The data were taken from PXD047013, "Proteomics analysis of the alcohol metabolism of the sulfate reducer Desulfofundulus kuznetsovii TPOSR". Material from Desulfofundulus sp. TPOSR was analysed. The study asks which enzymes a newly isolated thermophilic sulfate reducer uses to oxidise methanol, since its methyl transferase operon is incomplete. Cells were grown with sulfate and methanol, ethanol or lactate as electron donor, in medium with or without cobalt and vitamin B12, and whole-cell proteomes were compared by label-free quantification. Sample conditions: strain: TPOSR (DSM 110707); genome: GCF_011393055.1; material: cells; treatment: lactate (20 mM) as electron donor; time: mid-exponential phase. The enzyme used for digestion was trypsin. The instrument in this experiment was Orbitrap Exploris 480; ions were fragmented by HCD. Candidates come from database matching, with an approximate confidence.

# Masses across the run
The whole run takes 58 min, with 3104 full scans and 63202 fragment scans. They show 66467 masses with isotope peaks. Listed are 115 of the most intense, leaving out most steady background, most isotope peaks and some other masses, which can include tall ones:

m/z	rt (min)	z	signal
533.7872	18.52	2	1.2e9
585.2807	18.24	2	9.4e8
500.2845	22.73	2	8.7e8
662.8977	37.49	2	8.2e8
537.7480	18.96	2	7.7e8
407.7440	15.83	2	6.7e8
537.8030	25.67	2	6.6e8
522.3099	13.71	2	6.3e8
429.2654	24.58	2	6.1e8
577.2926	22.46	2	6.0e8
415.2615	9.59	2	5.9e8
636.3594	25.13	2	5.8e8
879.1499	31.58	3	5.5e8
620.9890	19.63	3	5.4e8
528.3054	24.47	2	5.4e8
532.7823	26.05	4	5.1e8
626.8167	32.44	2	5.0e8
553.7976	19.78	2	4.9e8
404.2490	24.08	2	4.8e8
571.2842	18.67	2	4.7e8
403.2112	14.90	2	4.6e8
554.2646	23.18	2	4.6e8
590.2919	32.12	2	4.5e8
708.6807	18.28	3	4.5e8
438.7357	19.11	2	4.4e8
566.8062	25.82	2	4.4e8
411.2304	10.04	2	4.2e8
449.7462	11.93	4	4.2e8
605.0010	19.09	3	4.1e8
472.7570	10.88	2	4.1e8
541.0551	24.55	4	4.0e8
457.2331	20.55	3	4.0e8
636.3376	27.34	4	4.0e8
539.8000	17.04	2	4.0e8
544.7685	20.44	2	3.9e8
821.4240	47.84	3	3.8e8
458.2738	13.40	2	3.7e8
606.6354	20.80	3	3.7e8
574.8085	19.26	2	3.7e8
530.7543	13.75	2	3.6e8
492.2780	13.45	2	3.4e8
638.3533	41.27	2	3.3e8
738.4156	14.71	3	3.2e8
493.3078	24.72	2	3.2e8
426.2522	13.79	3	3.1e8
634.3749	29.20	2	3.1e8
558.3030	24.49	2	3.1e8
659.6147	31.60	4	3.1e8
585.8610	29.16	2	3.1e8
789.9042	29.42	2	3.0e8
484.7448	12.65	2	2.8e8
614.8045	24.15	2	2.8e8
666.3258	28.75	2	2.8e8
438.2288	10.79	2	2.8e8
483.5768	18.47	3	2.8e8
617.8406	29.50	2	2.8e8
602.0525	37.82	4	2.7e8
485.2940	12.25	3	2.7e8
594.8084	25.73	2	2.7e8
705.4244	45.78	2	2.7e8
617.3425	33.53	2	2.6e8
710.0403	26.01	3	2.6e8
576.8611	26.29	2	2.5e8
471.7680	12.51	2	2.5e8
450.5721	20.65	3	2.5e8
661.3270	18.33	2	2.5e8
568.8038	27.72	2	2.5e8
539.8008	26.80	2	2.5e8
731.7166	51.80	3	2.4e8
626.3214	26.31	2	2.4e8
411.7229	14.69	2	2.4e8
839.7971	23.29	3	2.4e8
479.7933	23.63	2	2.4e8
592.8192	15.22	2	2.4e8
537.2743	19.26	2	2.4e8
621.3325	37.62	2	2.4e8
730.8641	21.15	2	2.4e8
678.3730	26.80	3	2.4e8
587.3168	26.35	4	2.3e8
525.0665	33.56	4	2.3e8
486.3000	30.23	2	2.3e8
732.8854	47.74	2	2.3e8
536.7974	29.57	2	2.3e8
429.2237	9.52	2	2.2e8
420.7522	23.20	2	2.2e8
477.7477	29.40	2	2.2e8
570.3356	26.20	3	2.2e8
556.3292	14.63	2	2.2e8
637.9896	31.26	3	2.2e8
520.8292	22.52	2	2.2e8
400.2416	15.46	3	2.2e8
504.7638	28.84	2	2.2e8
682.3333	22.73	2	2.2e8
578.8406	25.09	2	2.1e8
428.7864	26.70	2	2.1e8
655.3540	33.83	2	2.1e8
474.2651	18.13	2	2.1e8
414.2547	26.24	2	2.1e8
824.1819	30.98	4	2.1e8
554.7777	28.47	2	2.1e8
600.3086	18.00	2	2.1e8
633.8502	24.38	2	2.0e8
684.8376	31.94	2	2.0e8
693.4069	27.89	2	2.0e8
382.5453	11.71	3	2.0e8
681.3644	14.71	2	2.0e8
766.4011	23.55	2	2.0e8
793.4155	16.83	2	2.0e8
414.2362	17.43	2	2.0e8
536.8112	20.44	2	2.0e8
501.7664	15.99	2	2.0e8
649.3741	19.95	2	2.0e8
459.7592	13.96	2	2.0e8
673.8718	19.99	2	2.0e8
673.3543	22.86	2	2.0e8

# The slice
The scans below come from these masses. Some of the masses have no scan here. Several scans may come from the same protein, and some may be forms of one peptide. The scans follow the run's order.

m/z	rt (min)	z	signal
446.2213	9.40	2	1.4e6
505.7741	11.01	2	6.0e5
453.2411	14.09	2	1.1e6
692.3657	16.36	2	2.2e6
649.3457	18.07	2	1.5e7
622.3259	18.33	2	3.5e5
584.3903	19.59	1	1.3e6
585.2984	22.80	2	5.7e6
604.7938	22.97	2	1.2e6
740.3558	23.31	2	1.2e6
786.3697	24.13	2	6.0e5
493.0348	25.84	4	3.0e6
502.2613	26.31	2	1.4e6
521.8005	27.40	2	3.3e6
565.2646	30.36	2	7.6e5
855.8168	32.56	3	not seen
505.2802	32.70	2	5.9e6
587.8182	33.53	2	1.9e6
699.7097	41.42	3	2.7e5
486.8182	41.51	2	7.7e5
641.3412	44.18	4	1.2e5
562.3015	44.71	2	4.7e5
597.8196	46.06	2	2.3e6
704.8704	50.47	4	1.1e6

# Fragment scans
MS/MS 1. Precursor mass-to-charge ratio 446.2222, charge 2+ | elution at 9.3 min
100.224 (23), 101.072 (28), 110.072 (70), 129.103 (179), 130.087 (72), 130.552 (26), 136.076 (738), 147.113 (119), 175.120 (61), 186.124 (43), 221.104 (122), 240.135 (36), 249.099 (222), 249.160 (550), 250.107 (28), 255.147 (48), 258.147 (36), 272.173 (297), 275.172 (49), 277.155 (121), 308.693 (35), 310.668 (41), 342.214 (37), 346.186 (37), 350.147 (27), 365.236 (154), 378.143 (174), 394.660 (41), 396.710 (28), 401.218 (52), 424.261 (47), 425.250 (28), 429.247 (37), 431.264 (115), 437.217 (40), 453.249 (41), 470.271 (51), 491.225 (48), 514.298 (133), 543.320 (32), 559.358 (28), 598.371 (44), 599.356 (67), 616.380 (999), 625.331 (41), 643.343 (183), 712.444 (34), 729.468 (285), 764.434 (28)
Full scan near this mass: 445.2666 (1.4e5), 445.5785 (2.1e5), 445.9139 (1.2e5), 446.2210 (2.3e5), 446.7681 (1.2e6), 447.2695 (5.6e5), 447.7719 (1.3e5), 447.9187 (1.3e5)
Match: (pyro)-EHELEPR
Chance of being right: 0.70
Marked peaks: 110.072 imm(H) | 175.120 y(1) | 221.104 a(2) | 249.099 b(2) | 255.147 y(2)-NH3 | 272.173 y(2) | 350.147 a(3) | 378.143 b(3) | 401.218 y(3) | 437.217 precursor-H2O^2 | 491.225 b(4) | 514.298 y(4) | 625.331 y(5)-H2O | 643.343 y(5)

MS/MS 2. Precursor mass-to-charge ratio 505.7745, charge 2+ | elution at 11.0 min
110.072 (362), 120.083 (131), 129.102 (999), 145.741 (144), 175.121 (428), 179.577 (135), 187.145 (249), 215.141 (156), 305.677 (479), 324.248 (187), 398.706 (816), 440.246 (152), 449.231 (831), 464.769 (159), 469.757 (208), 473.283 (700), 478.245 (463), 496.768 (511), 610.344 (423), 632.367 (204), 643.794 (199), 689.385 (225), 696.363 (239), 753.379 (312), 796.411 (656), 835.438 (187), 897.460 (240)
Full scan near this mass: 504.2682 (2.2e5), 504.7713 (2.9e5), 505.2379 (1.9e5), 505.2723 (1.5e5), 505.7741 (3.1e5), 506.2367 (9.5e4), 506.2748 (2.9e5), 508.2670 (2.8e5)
Match: LTGEHGLAGR
Chance of being right: 0.98
Marked peaks: 110.072 imm(H) | 175.121 y(1) | 187.145 a(2) | 215.141 b(2) | 305.677 y(6)^2 | 398.706 y(8)^2 | 449.231 y(9)^2 | 473.283 y(5) | 496.768 precursor-H2O^2 | 610.344 y(6) | 796.411 y(8) | 897.460 y(9)

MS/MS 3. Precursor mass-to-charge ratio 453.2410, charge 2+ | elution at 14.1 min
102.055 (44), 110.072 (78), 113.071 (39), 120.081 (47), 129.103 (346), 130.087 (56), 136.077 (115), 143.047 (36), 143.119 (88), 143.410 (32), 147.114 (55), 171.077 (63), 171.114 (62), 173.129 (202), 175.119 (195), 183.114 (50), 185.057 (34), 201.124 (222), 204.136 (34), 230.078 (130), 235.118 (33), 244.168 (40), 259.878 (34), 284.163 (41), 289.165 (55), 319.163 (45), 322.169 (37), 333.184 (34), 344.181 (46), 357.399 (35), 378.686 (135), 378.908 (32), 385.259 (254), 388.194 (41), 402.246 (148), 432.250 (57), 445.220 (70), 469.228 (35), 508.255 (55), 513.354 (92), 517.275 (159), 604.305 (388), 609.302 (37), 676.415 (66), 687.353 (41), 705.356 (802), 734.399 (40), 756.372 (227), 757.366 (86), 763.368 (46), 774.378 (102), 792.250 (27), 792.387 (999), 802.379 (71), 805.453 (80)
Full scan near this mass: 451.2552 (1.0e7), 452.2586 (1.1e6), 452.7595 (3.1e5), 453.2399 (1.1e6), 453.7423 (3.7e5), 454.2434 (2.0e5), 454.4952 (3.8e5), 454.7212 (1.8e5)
Match: ISTSDLNR
Chance of being right: 0.99
Marked peaks: 173.129 a(2) | 175.119 y(1) | 183.114 b(2)-H2O | 201.124 b(2) | 284.163 b(3)-H2O | 289.165 y(2) | 344.181 y(6)-H2O^2 | 402.246 y(3) | 517.275 y(4) | 604.305 y(5) | 687.353 y(6)-H2O | 705.356 y(6) | 774.378 y(7)-H2O | 792.387 y(7)

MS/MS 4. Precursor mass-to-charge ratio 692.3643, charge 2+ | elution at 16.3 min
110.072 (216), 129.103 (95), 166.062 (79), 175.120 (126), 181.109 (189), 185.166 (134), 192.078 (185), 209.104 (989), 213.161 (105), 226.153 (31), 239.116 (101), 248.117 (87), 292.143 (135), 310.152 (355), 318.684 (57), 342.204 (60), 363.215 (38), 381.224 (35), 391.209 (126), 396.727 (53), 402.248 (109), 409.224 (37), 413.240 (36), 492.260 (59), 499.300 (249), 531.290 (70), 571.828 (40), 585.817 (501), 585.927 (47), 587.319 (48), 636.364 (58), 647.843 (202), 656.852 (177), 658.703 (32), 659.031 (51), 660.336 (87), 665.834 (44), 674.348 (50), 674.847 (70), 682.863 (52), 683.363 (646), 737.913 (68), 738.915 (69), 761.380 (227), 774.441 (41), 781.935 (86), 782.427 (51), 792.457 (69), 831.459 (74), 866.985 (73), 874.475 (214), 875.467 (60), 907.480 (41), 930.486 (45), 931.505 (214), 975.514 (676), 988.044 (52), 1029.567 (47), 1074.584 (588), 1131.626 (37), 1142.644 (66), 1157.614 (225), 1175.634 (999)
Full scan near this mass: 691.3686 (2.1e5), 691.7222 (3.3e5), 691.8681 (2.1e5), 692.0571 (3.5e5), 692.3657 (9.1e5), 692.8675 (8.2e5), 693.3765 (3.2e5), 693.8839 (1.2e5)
Match: no reliable match
Seems to contain ions of: VLEAVSPKKDVDGVHPINR (3+, m/z 691.72): 175.120 y(1) | 213.161 b(2) | 342.204 b(3) | 402.248 y(3) | 413.240 b(4) | 499.300 y(4) | 907.480 y(8)

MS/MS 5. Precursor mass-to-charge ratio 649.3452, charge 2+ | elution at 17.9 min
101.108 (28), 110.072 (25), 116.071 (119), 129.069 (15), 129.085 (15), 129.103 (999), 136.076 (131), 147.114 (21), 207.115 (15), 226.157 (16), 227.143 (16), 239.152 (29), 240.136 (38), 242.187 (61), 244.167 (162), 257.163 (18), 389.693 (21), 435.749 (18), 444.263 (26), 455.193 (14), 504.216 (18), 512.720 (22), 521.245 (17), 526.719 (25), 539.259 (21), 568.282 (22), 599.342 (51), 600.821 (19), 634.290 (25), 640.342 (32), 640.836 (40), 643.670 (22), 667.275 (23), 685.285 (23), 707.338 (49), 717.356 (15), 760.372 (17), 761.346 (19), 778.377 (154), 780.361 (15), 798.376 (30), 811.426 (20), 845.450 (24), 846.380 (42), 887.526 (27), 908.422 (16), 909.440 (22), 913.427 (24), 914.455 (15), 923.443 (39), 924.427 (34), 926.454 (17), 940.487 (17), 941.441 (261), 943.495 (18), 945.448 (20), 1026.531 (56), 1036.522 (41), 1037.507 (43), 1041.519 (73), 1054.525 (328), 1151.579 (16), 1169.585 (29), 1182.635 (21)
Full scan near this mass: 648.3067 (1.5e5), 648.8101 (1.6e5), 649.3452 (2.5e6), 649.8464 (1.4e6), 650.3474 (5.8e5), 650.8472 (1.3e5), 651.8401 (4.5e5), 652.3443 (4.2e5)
Match: KQTEGYAYIKP
Chance of being right: 0.99
Marked peaks: 101.108 a(1) | 116.071 y(1) | 136.076 imm(Y) | 226.157 y(2)-H2O | 227.143 y(2)-NH3 | 239.152 b(2)-H2O | 240.136 b(2)-NH3 | 242.187 int(IK) | 244.167 y(2) | 257.163 b(2) | 389.693 b(7)^2 | 455.193 int(GYAY) | 640.342 precursor-H2O^2 | 640.836 precursor-NH3^2 | 707.338 b(6) | 760.372 b(7)-H2O | 761.346 b(7)-NH3 | 778.377 b(7) | 811.426 y(7) | 923.443 b(8)-H2O | 924.427 b(8)-NH3 | 940.487 y(8) | 941.441 b(8) | 1026.531 a(9) | 1036.522 b(9)-H2O | 1037.507 b(9)-NH3 | 1041.519 y(9) | 1054.525 b(9) | 1151.579 y(10)-H2O | 1169.585 y(10) | 1182.635 b(10)

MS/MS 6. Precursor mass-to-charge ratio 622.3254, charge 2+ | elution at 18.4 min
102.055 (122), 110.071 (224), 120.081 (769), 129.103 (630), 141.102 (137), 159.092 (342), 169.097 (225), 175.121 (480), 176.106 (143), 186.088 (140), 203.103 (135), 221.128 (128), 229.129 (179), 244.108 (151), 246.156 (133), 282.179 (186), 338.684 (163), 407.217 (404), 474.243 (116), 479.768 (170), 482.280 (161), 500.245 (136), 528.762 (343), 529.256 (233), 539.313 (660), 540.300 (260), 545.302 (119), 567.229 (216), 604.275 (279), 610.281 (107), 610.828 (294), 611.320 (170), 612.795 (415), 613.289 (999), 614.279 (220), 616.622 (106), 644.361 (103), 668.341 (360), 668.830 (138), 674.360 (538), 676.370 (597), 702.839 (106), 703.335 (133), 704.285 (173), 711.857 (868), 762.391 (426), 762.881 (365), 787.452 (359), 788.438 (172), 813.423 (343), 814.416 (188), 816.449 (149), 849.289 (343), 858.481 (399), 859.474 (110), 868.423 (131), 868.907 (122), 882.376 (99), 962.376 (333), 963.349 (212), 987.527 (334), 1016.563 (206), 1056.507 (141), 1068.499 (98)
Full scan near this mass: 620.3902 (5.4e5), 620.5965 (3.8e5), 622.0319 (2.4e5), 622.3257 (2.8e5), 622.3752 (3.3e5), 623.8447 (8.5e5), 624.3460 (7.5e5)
Match: GAGAEALSINGQR
Chance of being right: 0.90
Marked peaks: 102.055 imm(E) | 175.121 y(1) | 186.088 b(3) | 474.243 y(4) | 674.360 y(6) | 787.452 y(7) | 858.481 y(8) | 987.527 y(9)

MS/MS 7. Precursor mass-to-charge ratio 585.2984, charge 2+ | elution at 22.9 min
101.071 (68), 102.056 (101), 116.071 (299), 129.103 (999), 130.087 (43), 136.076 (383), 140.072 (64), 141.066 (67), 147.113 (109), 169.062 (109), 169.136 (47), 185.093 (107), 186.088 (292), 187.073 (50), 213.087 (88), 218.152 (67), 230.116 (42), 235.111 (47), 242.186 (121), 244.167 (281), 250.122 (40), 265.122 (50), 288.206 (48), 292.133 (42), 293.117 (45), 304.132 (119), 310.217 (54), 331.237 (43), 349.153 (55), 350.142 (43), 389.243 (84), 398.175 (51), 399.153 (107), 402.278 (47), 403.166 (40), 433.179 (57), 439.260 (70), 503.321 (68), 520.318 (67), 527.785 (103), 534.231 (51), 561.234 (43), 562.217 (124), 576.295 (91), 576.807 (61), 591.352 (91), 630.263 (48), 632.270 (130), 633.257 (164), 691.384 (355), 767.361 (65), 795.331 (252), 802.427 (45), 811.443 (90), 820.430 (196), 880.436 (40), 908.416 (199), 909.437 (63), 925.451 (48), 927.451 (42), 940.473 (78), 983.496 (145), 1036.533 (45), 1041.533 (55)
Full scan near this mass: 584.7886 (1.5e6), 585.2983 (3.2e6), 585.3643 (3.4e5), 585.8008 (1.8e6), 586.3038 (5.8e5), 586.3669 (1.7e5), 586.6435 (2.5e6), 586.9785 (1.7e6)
Relative to scan 5, this peptide measures about 128.09 Da lighter. Shared peaks include that scan's y(1), y(2), y(7), y(8) and y(9).
Match: QTEGYAYIKP
Chance of being right: 0.99
Marked peaks: 101.071 a(1) | 102.056 imm(E) | 116.071 y(1) | 136.076 imm(Y) | 213.087 b(2)-NH3 | 230.116 b(2) | 244.167 y(2) | 292.133 int(GYA) | 398.175 b(4)-H2O | 399.153 b(4)-NH3 | 520.318 y(4) | 561.234 b(5)-H2O | 562.217 b(5)-NH3 | 576.295 precursor-H2O^2 | 591.352 y(5) | 632.270 b(6)-H2O | 633.257 b(6)-NH3 | 795.331 b(7)-H2O | 811.443 y(7) | 908.416 b(8)-H2O | 940.473 y(8) | 1036.533 b(9)-H2O | 1041.533 y(9)

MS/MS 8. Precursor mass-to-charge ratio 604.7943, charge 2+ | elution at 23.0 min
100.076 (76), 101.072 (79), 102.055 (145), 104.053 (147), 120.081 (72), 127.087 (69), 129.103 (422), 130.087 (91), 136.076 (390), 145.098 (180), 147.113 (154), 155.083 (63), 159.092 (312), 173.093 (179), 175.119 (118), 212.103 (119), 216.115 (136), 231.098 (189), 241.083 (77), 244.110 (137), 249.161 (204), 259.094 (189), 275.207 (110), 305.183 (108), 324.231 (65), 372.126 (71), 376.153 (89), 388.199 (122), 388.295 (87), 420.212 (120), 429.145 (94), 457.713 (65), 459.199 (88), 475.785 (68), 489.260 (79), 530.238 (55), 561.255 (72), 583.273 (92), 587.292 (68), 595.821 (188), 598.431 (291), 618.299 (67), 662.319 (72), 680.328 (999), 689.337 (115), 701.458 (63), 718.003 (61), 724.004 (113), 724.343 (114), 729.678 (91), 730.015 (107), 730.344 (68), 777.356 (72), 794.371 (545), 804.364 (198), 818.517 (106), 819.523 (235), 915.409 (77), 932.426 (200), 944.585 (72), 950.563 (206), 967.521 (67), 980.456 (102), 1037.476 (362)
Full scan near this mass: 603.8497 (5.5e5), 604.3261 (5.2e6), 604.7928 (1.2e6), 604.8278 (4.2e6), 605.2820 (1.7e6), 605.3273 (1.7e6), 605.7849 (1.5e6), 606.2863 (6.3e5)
Match: LYQDAEWAGR
Chance of being right: 0.99
Marked peaks: 101.072 imm(Q) | 102.055 imm(E) | 136.076 imm(Y) | 159.092 imm(W) | 175.119 y(1) | 249.161 a(2) | 457.713 y(8)-H2O^2 | 489.260 y(4) | 618.299 y(5) | 689.337 y(6) | 804.364 y(7) | 932.426 y(8)

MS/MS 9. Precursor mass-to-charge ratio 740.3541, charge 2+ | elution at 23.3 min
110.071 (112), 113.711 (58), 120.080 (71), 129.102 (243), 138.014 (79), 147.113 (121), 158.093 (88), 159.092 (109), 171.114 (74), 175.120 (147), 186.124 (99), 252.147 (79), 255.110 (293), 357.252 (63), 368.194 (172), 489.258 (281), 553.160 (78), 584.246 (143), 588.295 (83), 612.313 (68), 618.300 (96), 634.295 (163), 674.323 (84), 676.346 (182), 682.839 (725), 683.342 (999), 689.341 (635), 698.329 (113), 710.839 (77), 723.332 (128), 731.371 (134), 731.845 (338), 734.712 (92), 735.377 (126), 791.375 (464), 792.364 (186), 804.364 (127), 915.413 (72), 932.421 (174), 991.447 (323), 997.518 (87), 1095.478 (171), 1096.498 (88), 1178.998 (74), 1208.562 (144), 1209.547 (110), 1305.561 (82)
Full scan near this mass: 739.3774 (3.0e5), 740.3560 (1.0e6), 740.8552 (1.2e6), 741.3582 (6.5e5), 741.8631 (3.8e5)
Against scan 8, the neutral mass is about 271.12 Da heavier. The peaks in common include that scan's y(1), y(4), y(5), y(6), y(7) and y(8).
Match: DRLYQDAEWAGR
Chance of being right: 0.99
Marked peaks: 158.093 y(1)-NH3 | 159.092 imm(W) | 175.120 y(1) | 255.110 b(2)-NH3 | 368.194 b(3)-NH3 | 489.258 y(4) | 618.300 y(5) | 674.323 y(11)-NH3^2 | 676.346 b(5) | 682.839 y(11)^2 | 683.342 y(11)^2 iso1 | 689.341 y(6) | 731.845 precursor-NH3^2 | 791.375 b(6) | 804.364 y(7) | 915.413 y(8)-NH3 | 932.421 y(8) | 991.447 b(8) | 1095.478 y(9) | 1208.562 y(10) | 1305.561 b(11)

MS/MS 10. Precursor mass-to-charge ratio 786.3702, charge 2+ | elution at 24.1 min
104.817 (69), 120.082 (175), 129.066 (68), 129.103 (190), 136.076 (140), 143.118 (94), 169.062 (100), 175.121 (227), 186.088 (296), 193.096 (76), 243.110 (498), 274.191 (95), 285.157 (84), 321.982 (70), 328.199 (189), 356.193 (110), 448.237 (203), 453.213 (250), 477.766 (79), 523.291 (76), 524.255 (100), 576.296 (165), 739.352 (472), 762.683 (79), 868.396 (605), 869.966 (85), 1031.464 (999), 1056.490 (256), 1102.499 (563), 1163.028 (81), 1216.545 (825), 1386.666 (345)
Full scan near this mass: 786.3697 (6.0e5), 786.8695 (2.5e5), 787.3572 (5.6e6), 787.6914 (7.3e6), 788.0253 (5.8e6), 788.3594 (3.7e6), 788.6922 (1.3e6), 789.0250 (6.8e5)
Match: no peptide assigned

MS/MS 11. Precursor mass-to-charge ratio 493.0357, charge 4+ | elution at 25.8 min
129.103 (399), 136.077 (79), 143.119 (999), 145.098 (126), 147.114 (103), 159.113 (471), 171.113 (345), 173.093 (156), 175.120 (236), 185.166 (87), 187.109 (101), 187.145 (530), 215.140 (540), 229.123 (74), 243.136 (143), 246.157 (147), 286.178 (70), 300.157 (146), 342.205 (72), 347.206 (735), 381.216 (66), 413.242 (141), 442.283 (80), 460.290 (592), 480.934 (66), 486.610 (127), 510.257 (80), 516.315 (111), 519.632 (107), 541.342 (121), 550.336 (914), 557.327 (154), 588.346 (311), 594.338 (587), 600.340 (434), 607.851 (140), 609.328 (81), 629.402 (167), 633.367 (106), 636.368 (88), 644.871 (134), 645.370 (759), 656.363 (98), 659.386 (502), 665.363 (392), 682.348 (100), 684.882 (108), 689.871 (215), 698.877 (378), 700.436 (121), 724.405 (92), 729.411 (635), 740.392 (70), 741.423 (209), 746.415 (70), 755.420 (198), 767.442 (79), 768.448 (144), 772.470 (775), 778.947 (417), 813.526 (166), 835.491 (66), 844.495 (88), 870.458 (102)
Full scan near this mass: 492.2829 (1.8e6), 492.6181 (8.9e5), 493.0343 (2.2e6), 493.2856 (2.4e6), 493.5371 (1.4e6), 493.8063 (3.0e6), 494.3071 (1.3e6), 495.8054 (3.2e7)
Match: no reliable match

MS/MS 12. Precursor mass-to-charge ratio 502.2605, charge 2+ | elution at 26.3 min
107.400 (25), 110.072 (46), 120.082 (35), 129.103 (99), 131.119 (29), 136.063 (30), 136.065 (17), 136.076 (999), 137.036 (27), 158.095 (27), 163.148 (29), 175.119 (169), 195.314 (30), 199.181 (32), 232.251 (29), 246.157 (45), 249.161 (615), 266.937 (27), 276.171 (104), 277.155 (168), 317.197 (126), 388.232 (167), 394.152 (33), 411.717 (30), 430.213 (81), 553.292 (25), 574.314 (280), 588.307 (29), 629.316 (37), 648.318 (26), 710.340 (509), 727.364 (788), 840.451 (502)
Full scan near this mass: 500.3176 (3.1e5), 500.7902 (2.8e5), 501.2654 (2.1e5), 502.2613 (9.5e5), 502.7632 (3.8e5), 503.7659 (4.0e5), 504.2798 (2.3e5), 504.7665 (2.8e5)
Match: YLH(ox)WAAAR
Chance of being right: 0.90
Marked peaks: 110.072 imm(H) | 136.076 imm(Y) | 158.095 y(1)-NH3 | 175.119 y(1) | 246.157 y(2) | 249.161 a(2) | 277.155 b(2) | 317.197 y(3) | 388.232 y(4) | 430.213 b(3) | 574.314 y(5) | 710.340 y(6)-NH3 | 727.364 y(6) | 840.451 y(7)

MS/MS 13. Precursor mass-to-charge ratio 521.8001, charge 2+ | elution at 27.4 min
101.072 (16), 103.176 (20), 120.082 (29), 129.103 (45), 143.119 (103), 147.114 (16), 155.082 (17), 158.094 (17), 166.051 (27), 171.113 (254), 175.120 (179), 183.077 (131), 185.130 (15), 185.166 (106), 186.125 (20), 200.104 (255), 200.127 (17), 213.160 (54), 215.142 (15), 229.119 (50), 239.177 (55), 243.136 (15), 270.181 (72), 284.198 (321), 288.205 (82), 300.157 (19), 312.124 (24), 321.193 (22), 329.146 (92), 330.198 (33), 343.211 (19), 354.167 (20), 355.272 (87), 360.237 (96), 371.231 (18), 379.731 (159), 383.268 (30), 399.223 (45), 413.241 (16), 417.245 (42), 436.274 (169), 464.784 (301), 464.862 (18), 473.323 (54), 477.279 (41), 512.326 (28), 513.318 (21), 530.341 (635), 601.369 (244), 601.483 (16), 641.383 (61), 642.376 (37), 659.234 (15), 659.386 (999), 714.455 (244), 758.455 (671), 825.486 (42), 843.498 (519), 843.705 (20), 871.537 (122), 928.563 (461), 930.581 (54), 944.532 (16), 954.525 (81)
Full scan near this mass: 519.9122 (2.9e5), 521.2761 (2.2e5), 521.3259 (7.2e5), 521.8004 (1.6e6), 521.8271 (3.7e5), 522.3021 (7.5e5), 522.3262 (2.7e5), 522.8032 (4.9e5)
Match: AQELALELR
Chance of being right: 0.99
Marked peaks: 101.072 imm(Q) | 158.094 y(1)-NH3 | 175.120 y(1) | 183.077 b(2)-NH3 | 200.104 b(2) | 288.205 y(2) | 312.124 b(3)-NH3 | 329.146 b(3) | 417.245 y(3) | 477.279 y(8)-H2O^2 | 512.326 y(4)-H2O | 601.369 y(5) | 714.455 y(6) | 825.486 y(7)-H2O | 843.498 y(7) | 954.525 y(8)-NH3

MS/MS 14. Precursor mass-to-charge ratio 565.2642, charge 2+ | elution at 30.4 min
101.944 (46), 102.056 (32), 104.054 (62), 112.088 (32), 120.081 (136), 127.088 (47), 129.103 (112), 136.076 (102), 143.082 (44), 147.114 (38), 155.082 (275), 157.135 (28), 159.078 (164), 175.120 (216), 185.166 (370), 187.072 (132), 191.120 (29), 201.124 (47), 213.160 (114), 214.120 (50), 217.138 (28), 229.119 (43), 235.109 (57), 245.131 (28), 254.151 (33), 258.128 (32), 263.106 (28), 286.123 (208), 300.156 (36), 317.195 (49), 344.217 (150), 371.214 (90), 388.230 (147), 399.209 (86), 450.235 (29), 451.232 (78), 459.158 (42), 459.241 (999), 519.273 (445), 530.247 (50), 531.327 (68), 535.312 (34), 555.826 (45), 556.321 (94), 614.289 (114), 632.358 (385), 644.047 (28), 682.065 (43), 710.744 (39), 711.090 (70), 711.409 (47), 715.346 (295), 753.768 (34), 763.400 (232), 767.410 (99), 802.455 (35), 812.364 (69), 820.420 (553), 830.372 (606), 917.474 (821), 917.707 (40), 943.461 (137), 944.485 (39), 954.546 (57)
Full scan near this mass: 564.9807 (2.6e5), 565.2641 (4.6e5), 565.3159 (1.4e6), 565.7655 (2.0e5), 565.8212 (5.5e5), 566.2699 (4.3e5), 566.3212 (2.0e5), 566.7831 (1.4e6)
Match: DAIDTYFER
Chance of being right: 0.99
Marked peaks: 102.056 imm(E) | 112.088 imm(R-NH3) | 120.081 imm(F) | 136.076 imm(Y) | 159.078 a(2) | 175.120 y(1) | 187.072 b(2) | 300.156 b(3) | 451.232 y(3) | 614.289 y(4) | 715.346 y(5) | 812.364 y(6)-H2O | 830.372 y(6) | 943.461 y(7)
Probable second peptide in the scan: IVPGMLMAAAR (2+, m/z 565.32): 213.160 b(2) | 317.195 y(3) | 388.230 y(4) | 519.273 y(5) | 632.358 y(6) | 763.400 y(7) | 820.420 y(8) | 917.474 y(9)

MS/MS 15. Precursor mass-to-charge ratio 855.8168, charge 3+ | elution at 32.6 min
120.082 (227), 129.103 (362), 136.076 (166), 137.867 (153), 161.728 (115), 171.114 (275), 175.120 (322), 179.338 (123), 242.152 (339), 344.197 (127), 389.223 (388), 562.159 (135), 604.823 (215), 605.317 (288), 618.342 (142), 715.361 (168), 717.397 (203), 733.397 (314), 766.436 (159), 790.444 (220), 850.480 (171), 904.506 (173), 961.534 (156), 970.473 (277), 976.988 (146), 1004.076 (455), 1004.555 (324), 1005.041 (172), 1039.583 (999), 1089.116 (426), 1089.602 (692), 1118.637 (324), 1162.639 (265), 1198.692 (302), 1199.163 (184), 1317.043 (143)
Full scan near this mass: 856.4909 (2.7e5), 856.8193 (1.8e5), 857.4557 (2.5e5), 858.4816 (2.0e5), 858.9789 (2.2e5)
Match: VAAFVATGRPHQVITLNPEILYR
Chance of being right: 0.99
Marked peaks: 120.082 imm(F) | 136.076 imm(Y) | 171.114 b(2) | 175.120 y(1) | 242.152 b(3) | 389.223 b(4) | 618.342 b(12)^2 | 717.397 b(8) | 766.436 b(15)-NH3^2 | 790.444 y(6) | 904.506 y(7) | 1004.076 y(17)^2 | 1039.583 y(18)^2 | 1089.116 y(19)^2 | 1089.602 b(11)-H2O | 1118.637 y(9) | 1162.639 y(20)^2

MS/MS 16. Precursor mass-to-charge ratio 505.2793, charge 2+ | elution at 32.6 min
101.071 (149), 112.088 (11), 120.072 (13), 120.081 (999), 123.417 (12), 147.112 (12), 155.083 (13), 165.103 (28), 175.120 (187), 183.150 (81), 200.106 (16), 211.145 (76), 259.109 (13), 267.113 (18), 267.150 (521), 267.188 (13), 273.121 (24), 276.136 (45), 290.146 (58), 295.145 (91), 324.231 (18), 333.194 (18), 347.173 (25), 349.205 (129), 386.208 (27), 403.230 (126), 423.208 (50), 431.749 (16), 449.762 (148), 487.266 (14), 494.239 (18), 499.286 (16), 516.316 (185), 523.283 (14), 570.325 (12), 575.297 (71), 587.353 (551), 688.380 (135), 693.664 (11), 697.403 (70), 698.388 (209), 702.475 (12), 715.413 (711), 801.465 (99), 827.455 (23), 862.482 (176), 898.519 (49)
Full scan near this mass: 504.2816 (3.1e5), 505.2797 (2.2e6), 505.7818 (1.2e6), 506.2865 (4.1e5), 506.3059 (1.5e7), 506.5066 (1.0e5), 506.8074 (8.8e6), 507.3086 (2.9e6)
Match: FFQALLDR
Chance of being right: 0.99
Marked peaks: 101.071 imm(Q) | 112.088 imm(R-NH3) | 120.081 imm(F) | 175.120 y(1) | 200.106 int(QA) | 267.150 a(2) | 273.121 y(2)-NH3 | 276.136 int(FQ) | 290.146 y(2) | 295.145 b(2) | 347.173 int(FQA) | 349.205 y(6)-H2O^2 | 386.208 y(3)-NH3 | 403.230 y(3) | 423.208 b(3) | 431.749 y(7)^2 | 494.239 b(4) | 499.286 y(4)-NH3 | 516.316 y(4) | 570.325 y(5)-NH3 | 587.353 y(5) | 697.403 y(6)-H2O | 698.388 y(6)-NH3 | 715.413 y(6) | 862.482 y(7)

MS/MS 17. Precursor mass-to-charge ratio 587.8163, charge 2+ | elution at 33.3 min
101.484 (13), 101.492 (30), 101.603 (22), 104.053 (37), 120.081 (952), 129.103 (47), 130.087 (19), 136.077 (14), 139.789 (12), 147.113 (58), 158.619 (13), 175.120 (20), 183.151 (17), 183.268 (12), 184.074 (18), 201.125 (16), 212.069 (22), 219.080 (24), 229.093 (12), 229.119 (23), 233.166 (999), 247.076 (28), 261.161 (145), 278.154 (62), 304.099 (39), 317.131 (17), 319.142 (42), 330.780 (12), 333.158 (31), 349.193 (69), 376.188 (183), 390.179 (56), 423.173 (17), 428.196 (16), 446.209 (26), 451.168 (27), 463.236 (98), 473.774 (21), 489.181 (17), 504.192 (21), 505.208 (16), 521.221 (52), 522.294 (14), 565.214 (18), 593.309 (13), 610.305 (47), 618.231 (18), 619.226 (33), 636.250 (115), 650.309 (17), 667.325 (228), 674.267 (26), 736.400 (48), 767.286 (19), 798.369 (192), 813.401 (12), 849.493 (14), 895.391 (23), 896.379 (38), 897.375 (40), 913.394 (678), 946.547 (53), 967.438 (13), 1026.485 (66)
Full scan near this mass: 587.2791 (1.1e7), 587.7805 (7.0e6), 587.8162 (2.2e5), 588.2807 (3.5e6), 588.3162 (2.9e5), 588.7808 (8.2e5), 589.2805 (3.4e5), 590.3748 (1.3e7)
Match: NNPIVDSFIR
Chance of being right: 0.95
Marked peaks: 120.081 imm(F) | 175.120 y(1) | 212.069 b(2)-NH3 | 229.093 b(2) | 473.774 y(8)^2 | 522.294 y(4) | 736.400 y(6) | 849.493 y(7) | 946.547 y(8)
Probable second peptide in the scan: FIDMGFNAMK (2+, m/z 587.28): 147.113 y(1) | 261.161 b(2) | 278.154 y(2) | 349.193 y(3) | 376.188 b(3) | 463.236 y(4) | 610.305 y(5) | 667.325 y(6) | 798.369 y(7) | 913.394 y(8) | 1026.485 y(9)

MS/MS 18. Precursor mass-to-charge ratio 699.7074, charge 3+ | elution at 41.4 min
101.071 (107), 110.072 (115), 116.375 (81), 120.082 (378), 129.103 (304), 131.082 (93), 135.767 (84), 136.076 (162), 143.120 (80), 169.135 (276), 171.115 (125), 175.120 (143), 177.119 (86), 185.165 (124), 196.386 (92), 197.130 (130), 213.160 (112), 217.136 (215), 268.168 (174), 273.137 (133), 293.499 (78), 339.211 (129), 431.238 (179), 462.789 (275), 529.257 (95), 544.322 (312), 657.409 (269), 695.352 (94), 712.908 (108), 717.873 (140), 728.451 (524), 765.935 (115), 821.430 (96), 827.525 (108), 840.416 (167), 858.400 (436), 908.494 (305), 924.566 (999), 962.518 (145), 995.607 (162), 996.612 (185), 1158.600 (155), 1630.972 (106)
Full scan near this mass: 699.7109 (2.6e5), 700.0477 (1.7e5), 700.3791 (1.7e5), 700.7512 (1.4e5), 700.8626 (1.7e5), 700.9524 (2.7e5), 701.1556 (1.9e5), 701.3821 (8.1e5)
Match: VSGDGLSGANPFAPVAIINAAR
Chance of being right: 0.90
Marked peaks: 120.082 imm(F) | 143.120 int(GL-CO) | 169.135 int(PV-CO) | 171.115 int(GL) | 175.120 y(1) | 197.130 int(PV) | 268.168 int(APV) | 431.238 y(4) | 462.789 y(9)^2 | 529.257 b(6) | 544.322 y(5) | 657.409 y(6) | 712.908 y(14)^2 | 728.451 y(7) | 827.525 y(8) | 858.400 b(10) | 924.566 y(9) | 995.607 y(10) | 996.612 y(10) iso1

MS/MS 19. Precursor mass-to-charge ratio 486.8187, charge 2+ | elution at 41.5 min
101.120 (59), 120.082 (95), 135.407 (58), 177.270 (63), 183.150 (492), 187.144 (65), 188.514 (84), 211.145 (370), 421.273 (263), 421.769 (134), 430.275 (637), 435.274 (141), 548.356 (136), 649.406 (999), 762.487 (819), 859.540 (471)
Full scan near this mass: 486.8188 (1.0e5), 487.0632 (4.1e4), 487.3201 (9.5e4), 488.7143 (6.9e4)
Match: IPLTLLFR
Chance of being right: 0.99
Marked peaks: 120.082 imm(F) | 183.150 a(2) | 211.145 b(2) | 421.273 y(7)-H2O^2 | 430.275 y(7)^2 | 435.274 y(3) | 548.356 y(4) | 649.406 y(5) | 762.487 y(6) | 859.540 y(7)

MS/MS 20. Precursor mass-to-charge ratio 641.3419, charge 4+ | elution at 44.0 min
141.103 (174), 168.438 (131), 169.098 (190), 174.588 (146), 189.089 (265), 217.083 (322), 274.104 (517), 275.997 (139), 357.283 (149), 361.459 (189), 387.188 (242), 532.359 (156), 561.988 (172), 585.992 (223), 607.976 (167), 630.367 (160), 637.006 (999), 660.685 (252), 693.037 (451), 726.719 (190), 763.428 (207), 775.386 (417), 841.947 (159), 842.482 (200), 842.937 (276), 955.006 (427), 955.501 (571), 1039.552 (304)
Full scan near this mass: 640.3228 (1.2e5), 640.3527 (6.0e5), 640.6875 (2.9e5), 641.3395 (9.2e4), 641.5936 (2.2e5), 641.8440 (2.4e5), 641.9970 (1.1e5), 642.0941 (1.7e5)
Match: none found

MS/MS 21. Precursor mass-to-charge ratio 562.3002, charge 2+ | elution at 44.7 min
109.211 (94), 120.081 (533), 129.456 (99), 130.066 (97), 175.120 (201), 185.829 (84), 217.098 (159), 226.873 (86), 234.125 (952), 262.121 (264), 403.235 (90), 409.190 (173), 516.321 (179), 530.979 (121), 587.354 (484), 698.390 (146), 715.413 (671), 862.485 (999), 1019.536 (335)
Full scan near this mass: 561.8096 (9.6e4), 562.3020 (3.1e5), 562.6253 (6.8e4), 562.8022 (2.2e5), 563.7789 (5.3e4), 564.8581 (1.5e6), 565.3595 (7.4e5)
Compared with scan 16, the neutral mass is about 114.04 Da heavier. The peaks in common include that scan's y(1), y(3), y(4), y(5), y(6) and y(7). Moved by the same mass: scan 16's b(2) to 409.190 (b(3) here).
Match: NFFQALLDR
Chance of being right: 0.99
Marked peaks: 120.081 imm(F) | 175.120 y(1) | 234.125 a(2) | 262.121 b(2) | 403.235 y(3) | 409.190 b(3) | 516.321 y(4) | 587.354 y(5) | 698.390 y(6)-NH3 | 715.413 y(6) | 862.485 y(7)

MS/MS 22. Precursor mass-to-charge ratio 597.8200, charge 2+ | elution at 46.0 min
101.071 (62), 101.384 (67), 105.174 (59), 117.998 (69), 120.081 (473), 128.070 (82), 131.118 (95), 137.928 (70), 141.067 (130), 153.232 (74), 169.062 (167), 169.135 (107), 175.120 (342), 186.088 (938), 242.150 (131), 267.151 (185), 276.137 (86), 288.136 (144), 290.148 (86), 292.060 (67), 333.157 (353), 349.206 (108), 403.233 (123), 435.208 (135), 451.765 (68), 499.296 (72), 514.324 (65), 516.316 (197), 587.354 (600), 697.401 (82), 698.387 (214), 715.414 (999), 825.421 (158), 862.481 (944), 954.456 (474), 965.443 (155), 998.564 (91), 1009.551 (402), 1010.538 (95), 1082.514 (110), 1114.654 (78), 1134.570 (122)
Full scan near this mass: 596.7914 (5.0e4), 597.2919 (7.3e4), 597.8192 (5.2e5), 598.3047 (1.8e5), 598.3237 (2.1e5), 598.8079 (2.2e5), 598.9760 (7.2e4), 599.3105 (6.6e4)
Compared with scan 21, the neutral mass is about 71.04 Da heavier. Shared peaks include that scan's y(1), y(3), y(4), y(5), y(6) and y(7). Shifted by that mass: scan 21's b(2) to 333.157 (b(3) here).
Match: ANFFQALLDR
Chance of being right: 0.99
Marked peaks: 101.071 imm(Q) | 120.081 imm(F) | 169.062 b(2)-NH3 | 175.120 y(1) | 186.088 b(2) | 276.137 int(FQ) | 290.148 y(2) | 333.157 b(3) | 349.206 y(6)-H2O^2 | 403.233 y(3) | 516.316 y(4) | 587.354 y(5) | 697.401 y(6)-H2O | 698.387 y(6)-NH3 | 715.414 y(6) | 862.481 y(7) | 1009.551 y(8)

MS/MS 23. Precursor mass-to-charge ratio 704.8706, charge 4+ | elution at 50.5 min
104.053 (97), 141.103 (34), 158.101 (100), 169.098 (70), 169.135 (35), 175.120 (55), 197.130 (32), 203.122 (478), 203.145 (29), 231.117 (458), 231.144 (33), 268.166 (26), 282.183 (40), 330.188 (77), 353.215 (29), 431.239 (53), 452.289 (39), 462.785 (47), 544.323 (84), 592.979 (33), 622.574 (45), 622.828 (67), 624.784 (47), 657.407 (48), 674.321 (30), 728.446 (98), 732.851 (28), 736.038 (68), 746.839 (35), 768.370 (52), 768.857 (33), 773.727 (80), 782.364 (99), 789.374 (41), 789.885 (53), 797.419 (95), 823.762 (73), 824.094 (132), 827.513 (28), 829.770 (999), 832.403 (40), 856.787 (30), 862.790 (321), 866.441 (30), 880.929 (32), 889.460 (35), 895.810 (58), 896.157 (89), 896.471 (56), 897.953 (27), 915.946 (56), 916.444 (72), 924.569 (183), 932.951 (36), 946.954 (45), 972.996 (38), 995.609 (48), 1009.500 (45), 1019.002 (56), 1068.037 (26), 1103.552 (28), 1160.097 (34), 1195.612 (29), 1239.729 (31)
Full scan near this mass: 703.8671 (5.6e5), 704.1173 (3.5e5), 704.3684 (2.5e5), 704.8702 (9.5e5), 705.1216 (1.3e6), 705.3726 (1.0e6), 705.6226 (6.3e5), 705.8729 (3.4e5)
Relative to scan 18, the neutral mass is about 719.35 Da heavier. Recurring here: that scan's y(4), y(5), y(6), y(7), y(8), y(9), y(9)^2 and y(10).
Match: MVVPALAVSGDGLSGANPFAPVAIINAAR with a calcium ion in place of two protons (+37.947 Da); the site is not settled
Chance of being right: 0.90
Marked peaks: 104.053 imm(M) | 175.120 y(1) | 203.122 a(2) | 231.117 b(2) | 268.166 int(VPA) | 282.183 int(PAL) | 330.188 b(3) | 431.239 y(4) | 452.289 int(PALAV) | 462.785 y(9)^2 | 544.323 y(5) | 622.574 y(26)^4 | 622.828 y(26)^4 iso1 | 657.407 y(6) | 728.446 y(7) | 827.513 y(8) | 924.569 y(9) | 995.609 y(10) | 1009.500 y(21)-H2O^2 | 1068.037 y(22)^2 | 1103.552 y(23)^2 | 1160.097 y(24)^2 | 1195.612 y(25)^2 | 1239.729 y(12)

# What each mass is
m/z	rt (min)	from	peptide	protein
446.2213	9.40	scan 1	(pyro)-EHELEPR (uncertain)	Formate dehydrogenase subunit beta (A0A1M6DTW8), if the peptide is right
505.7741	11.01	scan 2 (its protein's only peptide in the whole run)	LTGEHGLAGR	Uncharacterized 2Fe-2 and 4Fe-4S clusters-containing protein, contains DUF4445 domain (A0A1M6CJC2) (rests on one peptide)
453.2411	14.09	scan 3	ISTSDLNR	der
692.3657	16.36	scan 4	unassigned	-
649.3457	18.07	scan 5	KQTEGYAYIKP	Uncharacterized protein (A0A1M6JXW8)
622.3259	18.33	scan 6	GAGAEALSINGQR	DUF881 domain-containing protein (A0A6N7IU01)
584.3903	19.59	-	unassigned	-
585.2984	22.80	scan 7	QTEGYAYIKP	Uncharacterized protein (A0A1M6JXW8)
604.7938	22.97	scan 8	LYQDAEWAGR	der
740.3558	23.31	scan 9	DRLYQDAEWAGR	der
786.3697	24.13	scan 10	unassigned	-
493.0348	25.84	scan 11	unassigned	-
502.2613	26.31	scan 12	YLH(ox)WAAAR	Formate dehydrogenase subunit beta (A0A1M6DTW8)
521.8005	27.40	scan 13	AQELALELR	DUF881 domain-containing protein (A0A6N7IU01)
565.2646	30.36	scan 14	DAIDTYFER	der
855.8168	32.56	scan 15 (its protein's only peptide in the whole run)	VAAFVATGRPHQVITLNPEILYR	N-acetylglucosaminyldiphosphoundecaprenol N-acetyl-beta-D-mannosaminyltransferase (A0A1M6I0M4) (rests on one peptide)
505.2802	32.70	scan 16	FFQALLDR	Formate dehydrogenase subunit beta (A0A1M6DTW8)
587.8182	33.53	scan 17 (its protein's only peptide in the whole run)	NNPIVDSFIR	Metal dependent phosphohydrolase (A0A1M6H7P5) (rests on one peptide)
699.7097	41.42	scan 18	VSGDGLSGANPFAPVAIINAAR	Formate dehydrogenase subunit beta (A0A1M6DTW8)
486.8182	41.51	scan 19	IPLTLLFR	Formate dehydrogenase subunit beta (A0A1M6DTW8)
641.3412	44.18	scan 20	unassigned	-
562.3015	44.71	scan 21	NFFQALLDR	Formate dehydrogenase subunit beta (A0A1M6DTW8)
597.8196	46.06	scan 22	ANFFQALLDR	Formate dehydrogenase subunit beta (A0A1M6DTW8)
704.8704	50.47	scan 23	MVVPALAVSGDGLSGANPFAPVAIINAAR plus a calcium ion in place of two protons (+37.947 Da), site not determined	Formate dehydrogenase subunit beta (A0A1M6DTW8)

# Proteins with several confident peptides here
- Scans 3, 8, 9 and 14: 4 peptides of GTPase Der (der, A0A1M6HI65, Desulfofundulus thermosubterraneus). These scans cover residues 40-51, 213-221 and 355-362 of its 437 residues.
- Scans 5 and 7: 2 peptides of Uncharacterized protein (SAMN02745219_02731, A0A1M6JXW8, Desulfofundulus thermosubterraneus). These scans cover residues 118-128 of its 128 residues.
- Scans 6 and 13: 2 peptides of DUF881 domain-containing protein (GFC01_15095, A0A6N7IU01, Desulfofundulus thermobenzoicus). These scans cover residues 39-47 and 138-150 of its 235 residues.
- Scans 12, 16, 18, 19, 21, 22 and 23: 7 peptides of Formate dehydrogenase subunit beta (SAMN02745219_00997, A0A1M6DTW8, Desulfofundulus thermosubterraneus). These scans cover residues 18-27, 44-72, 288-295 and 333-340 of its 375 residues. Scan 1 may belong here too.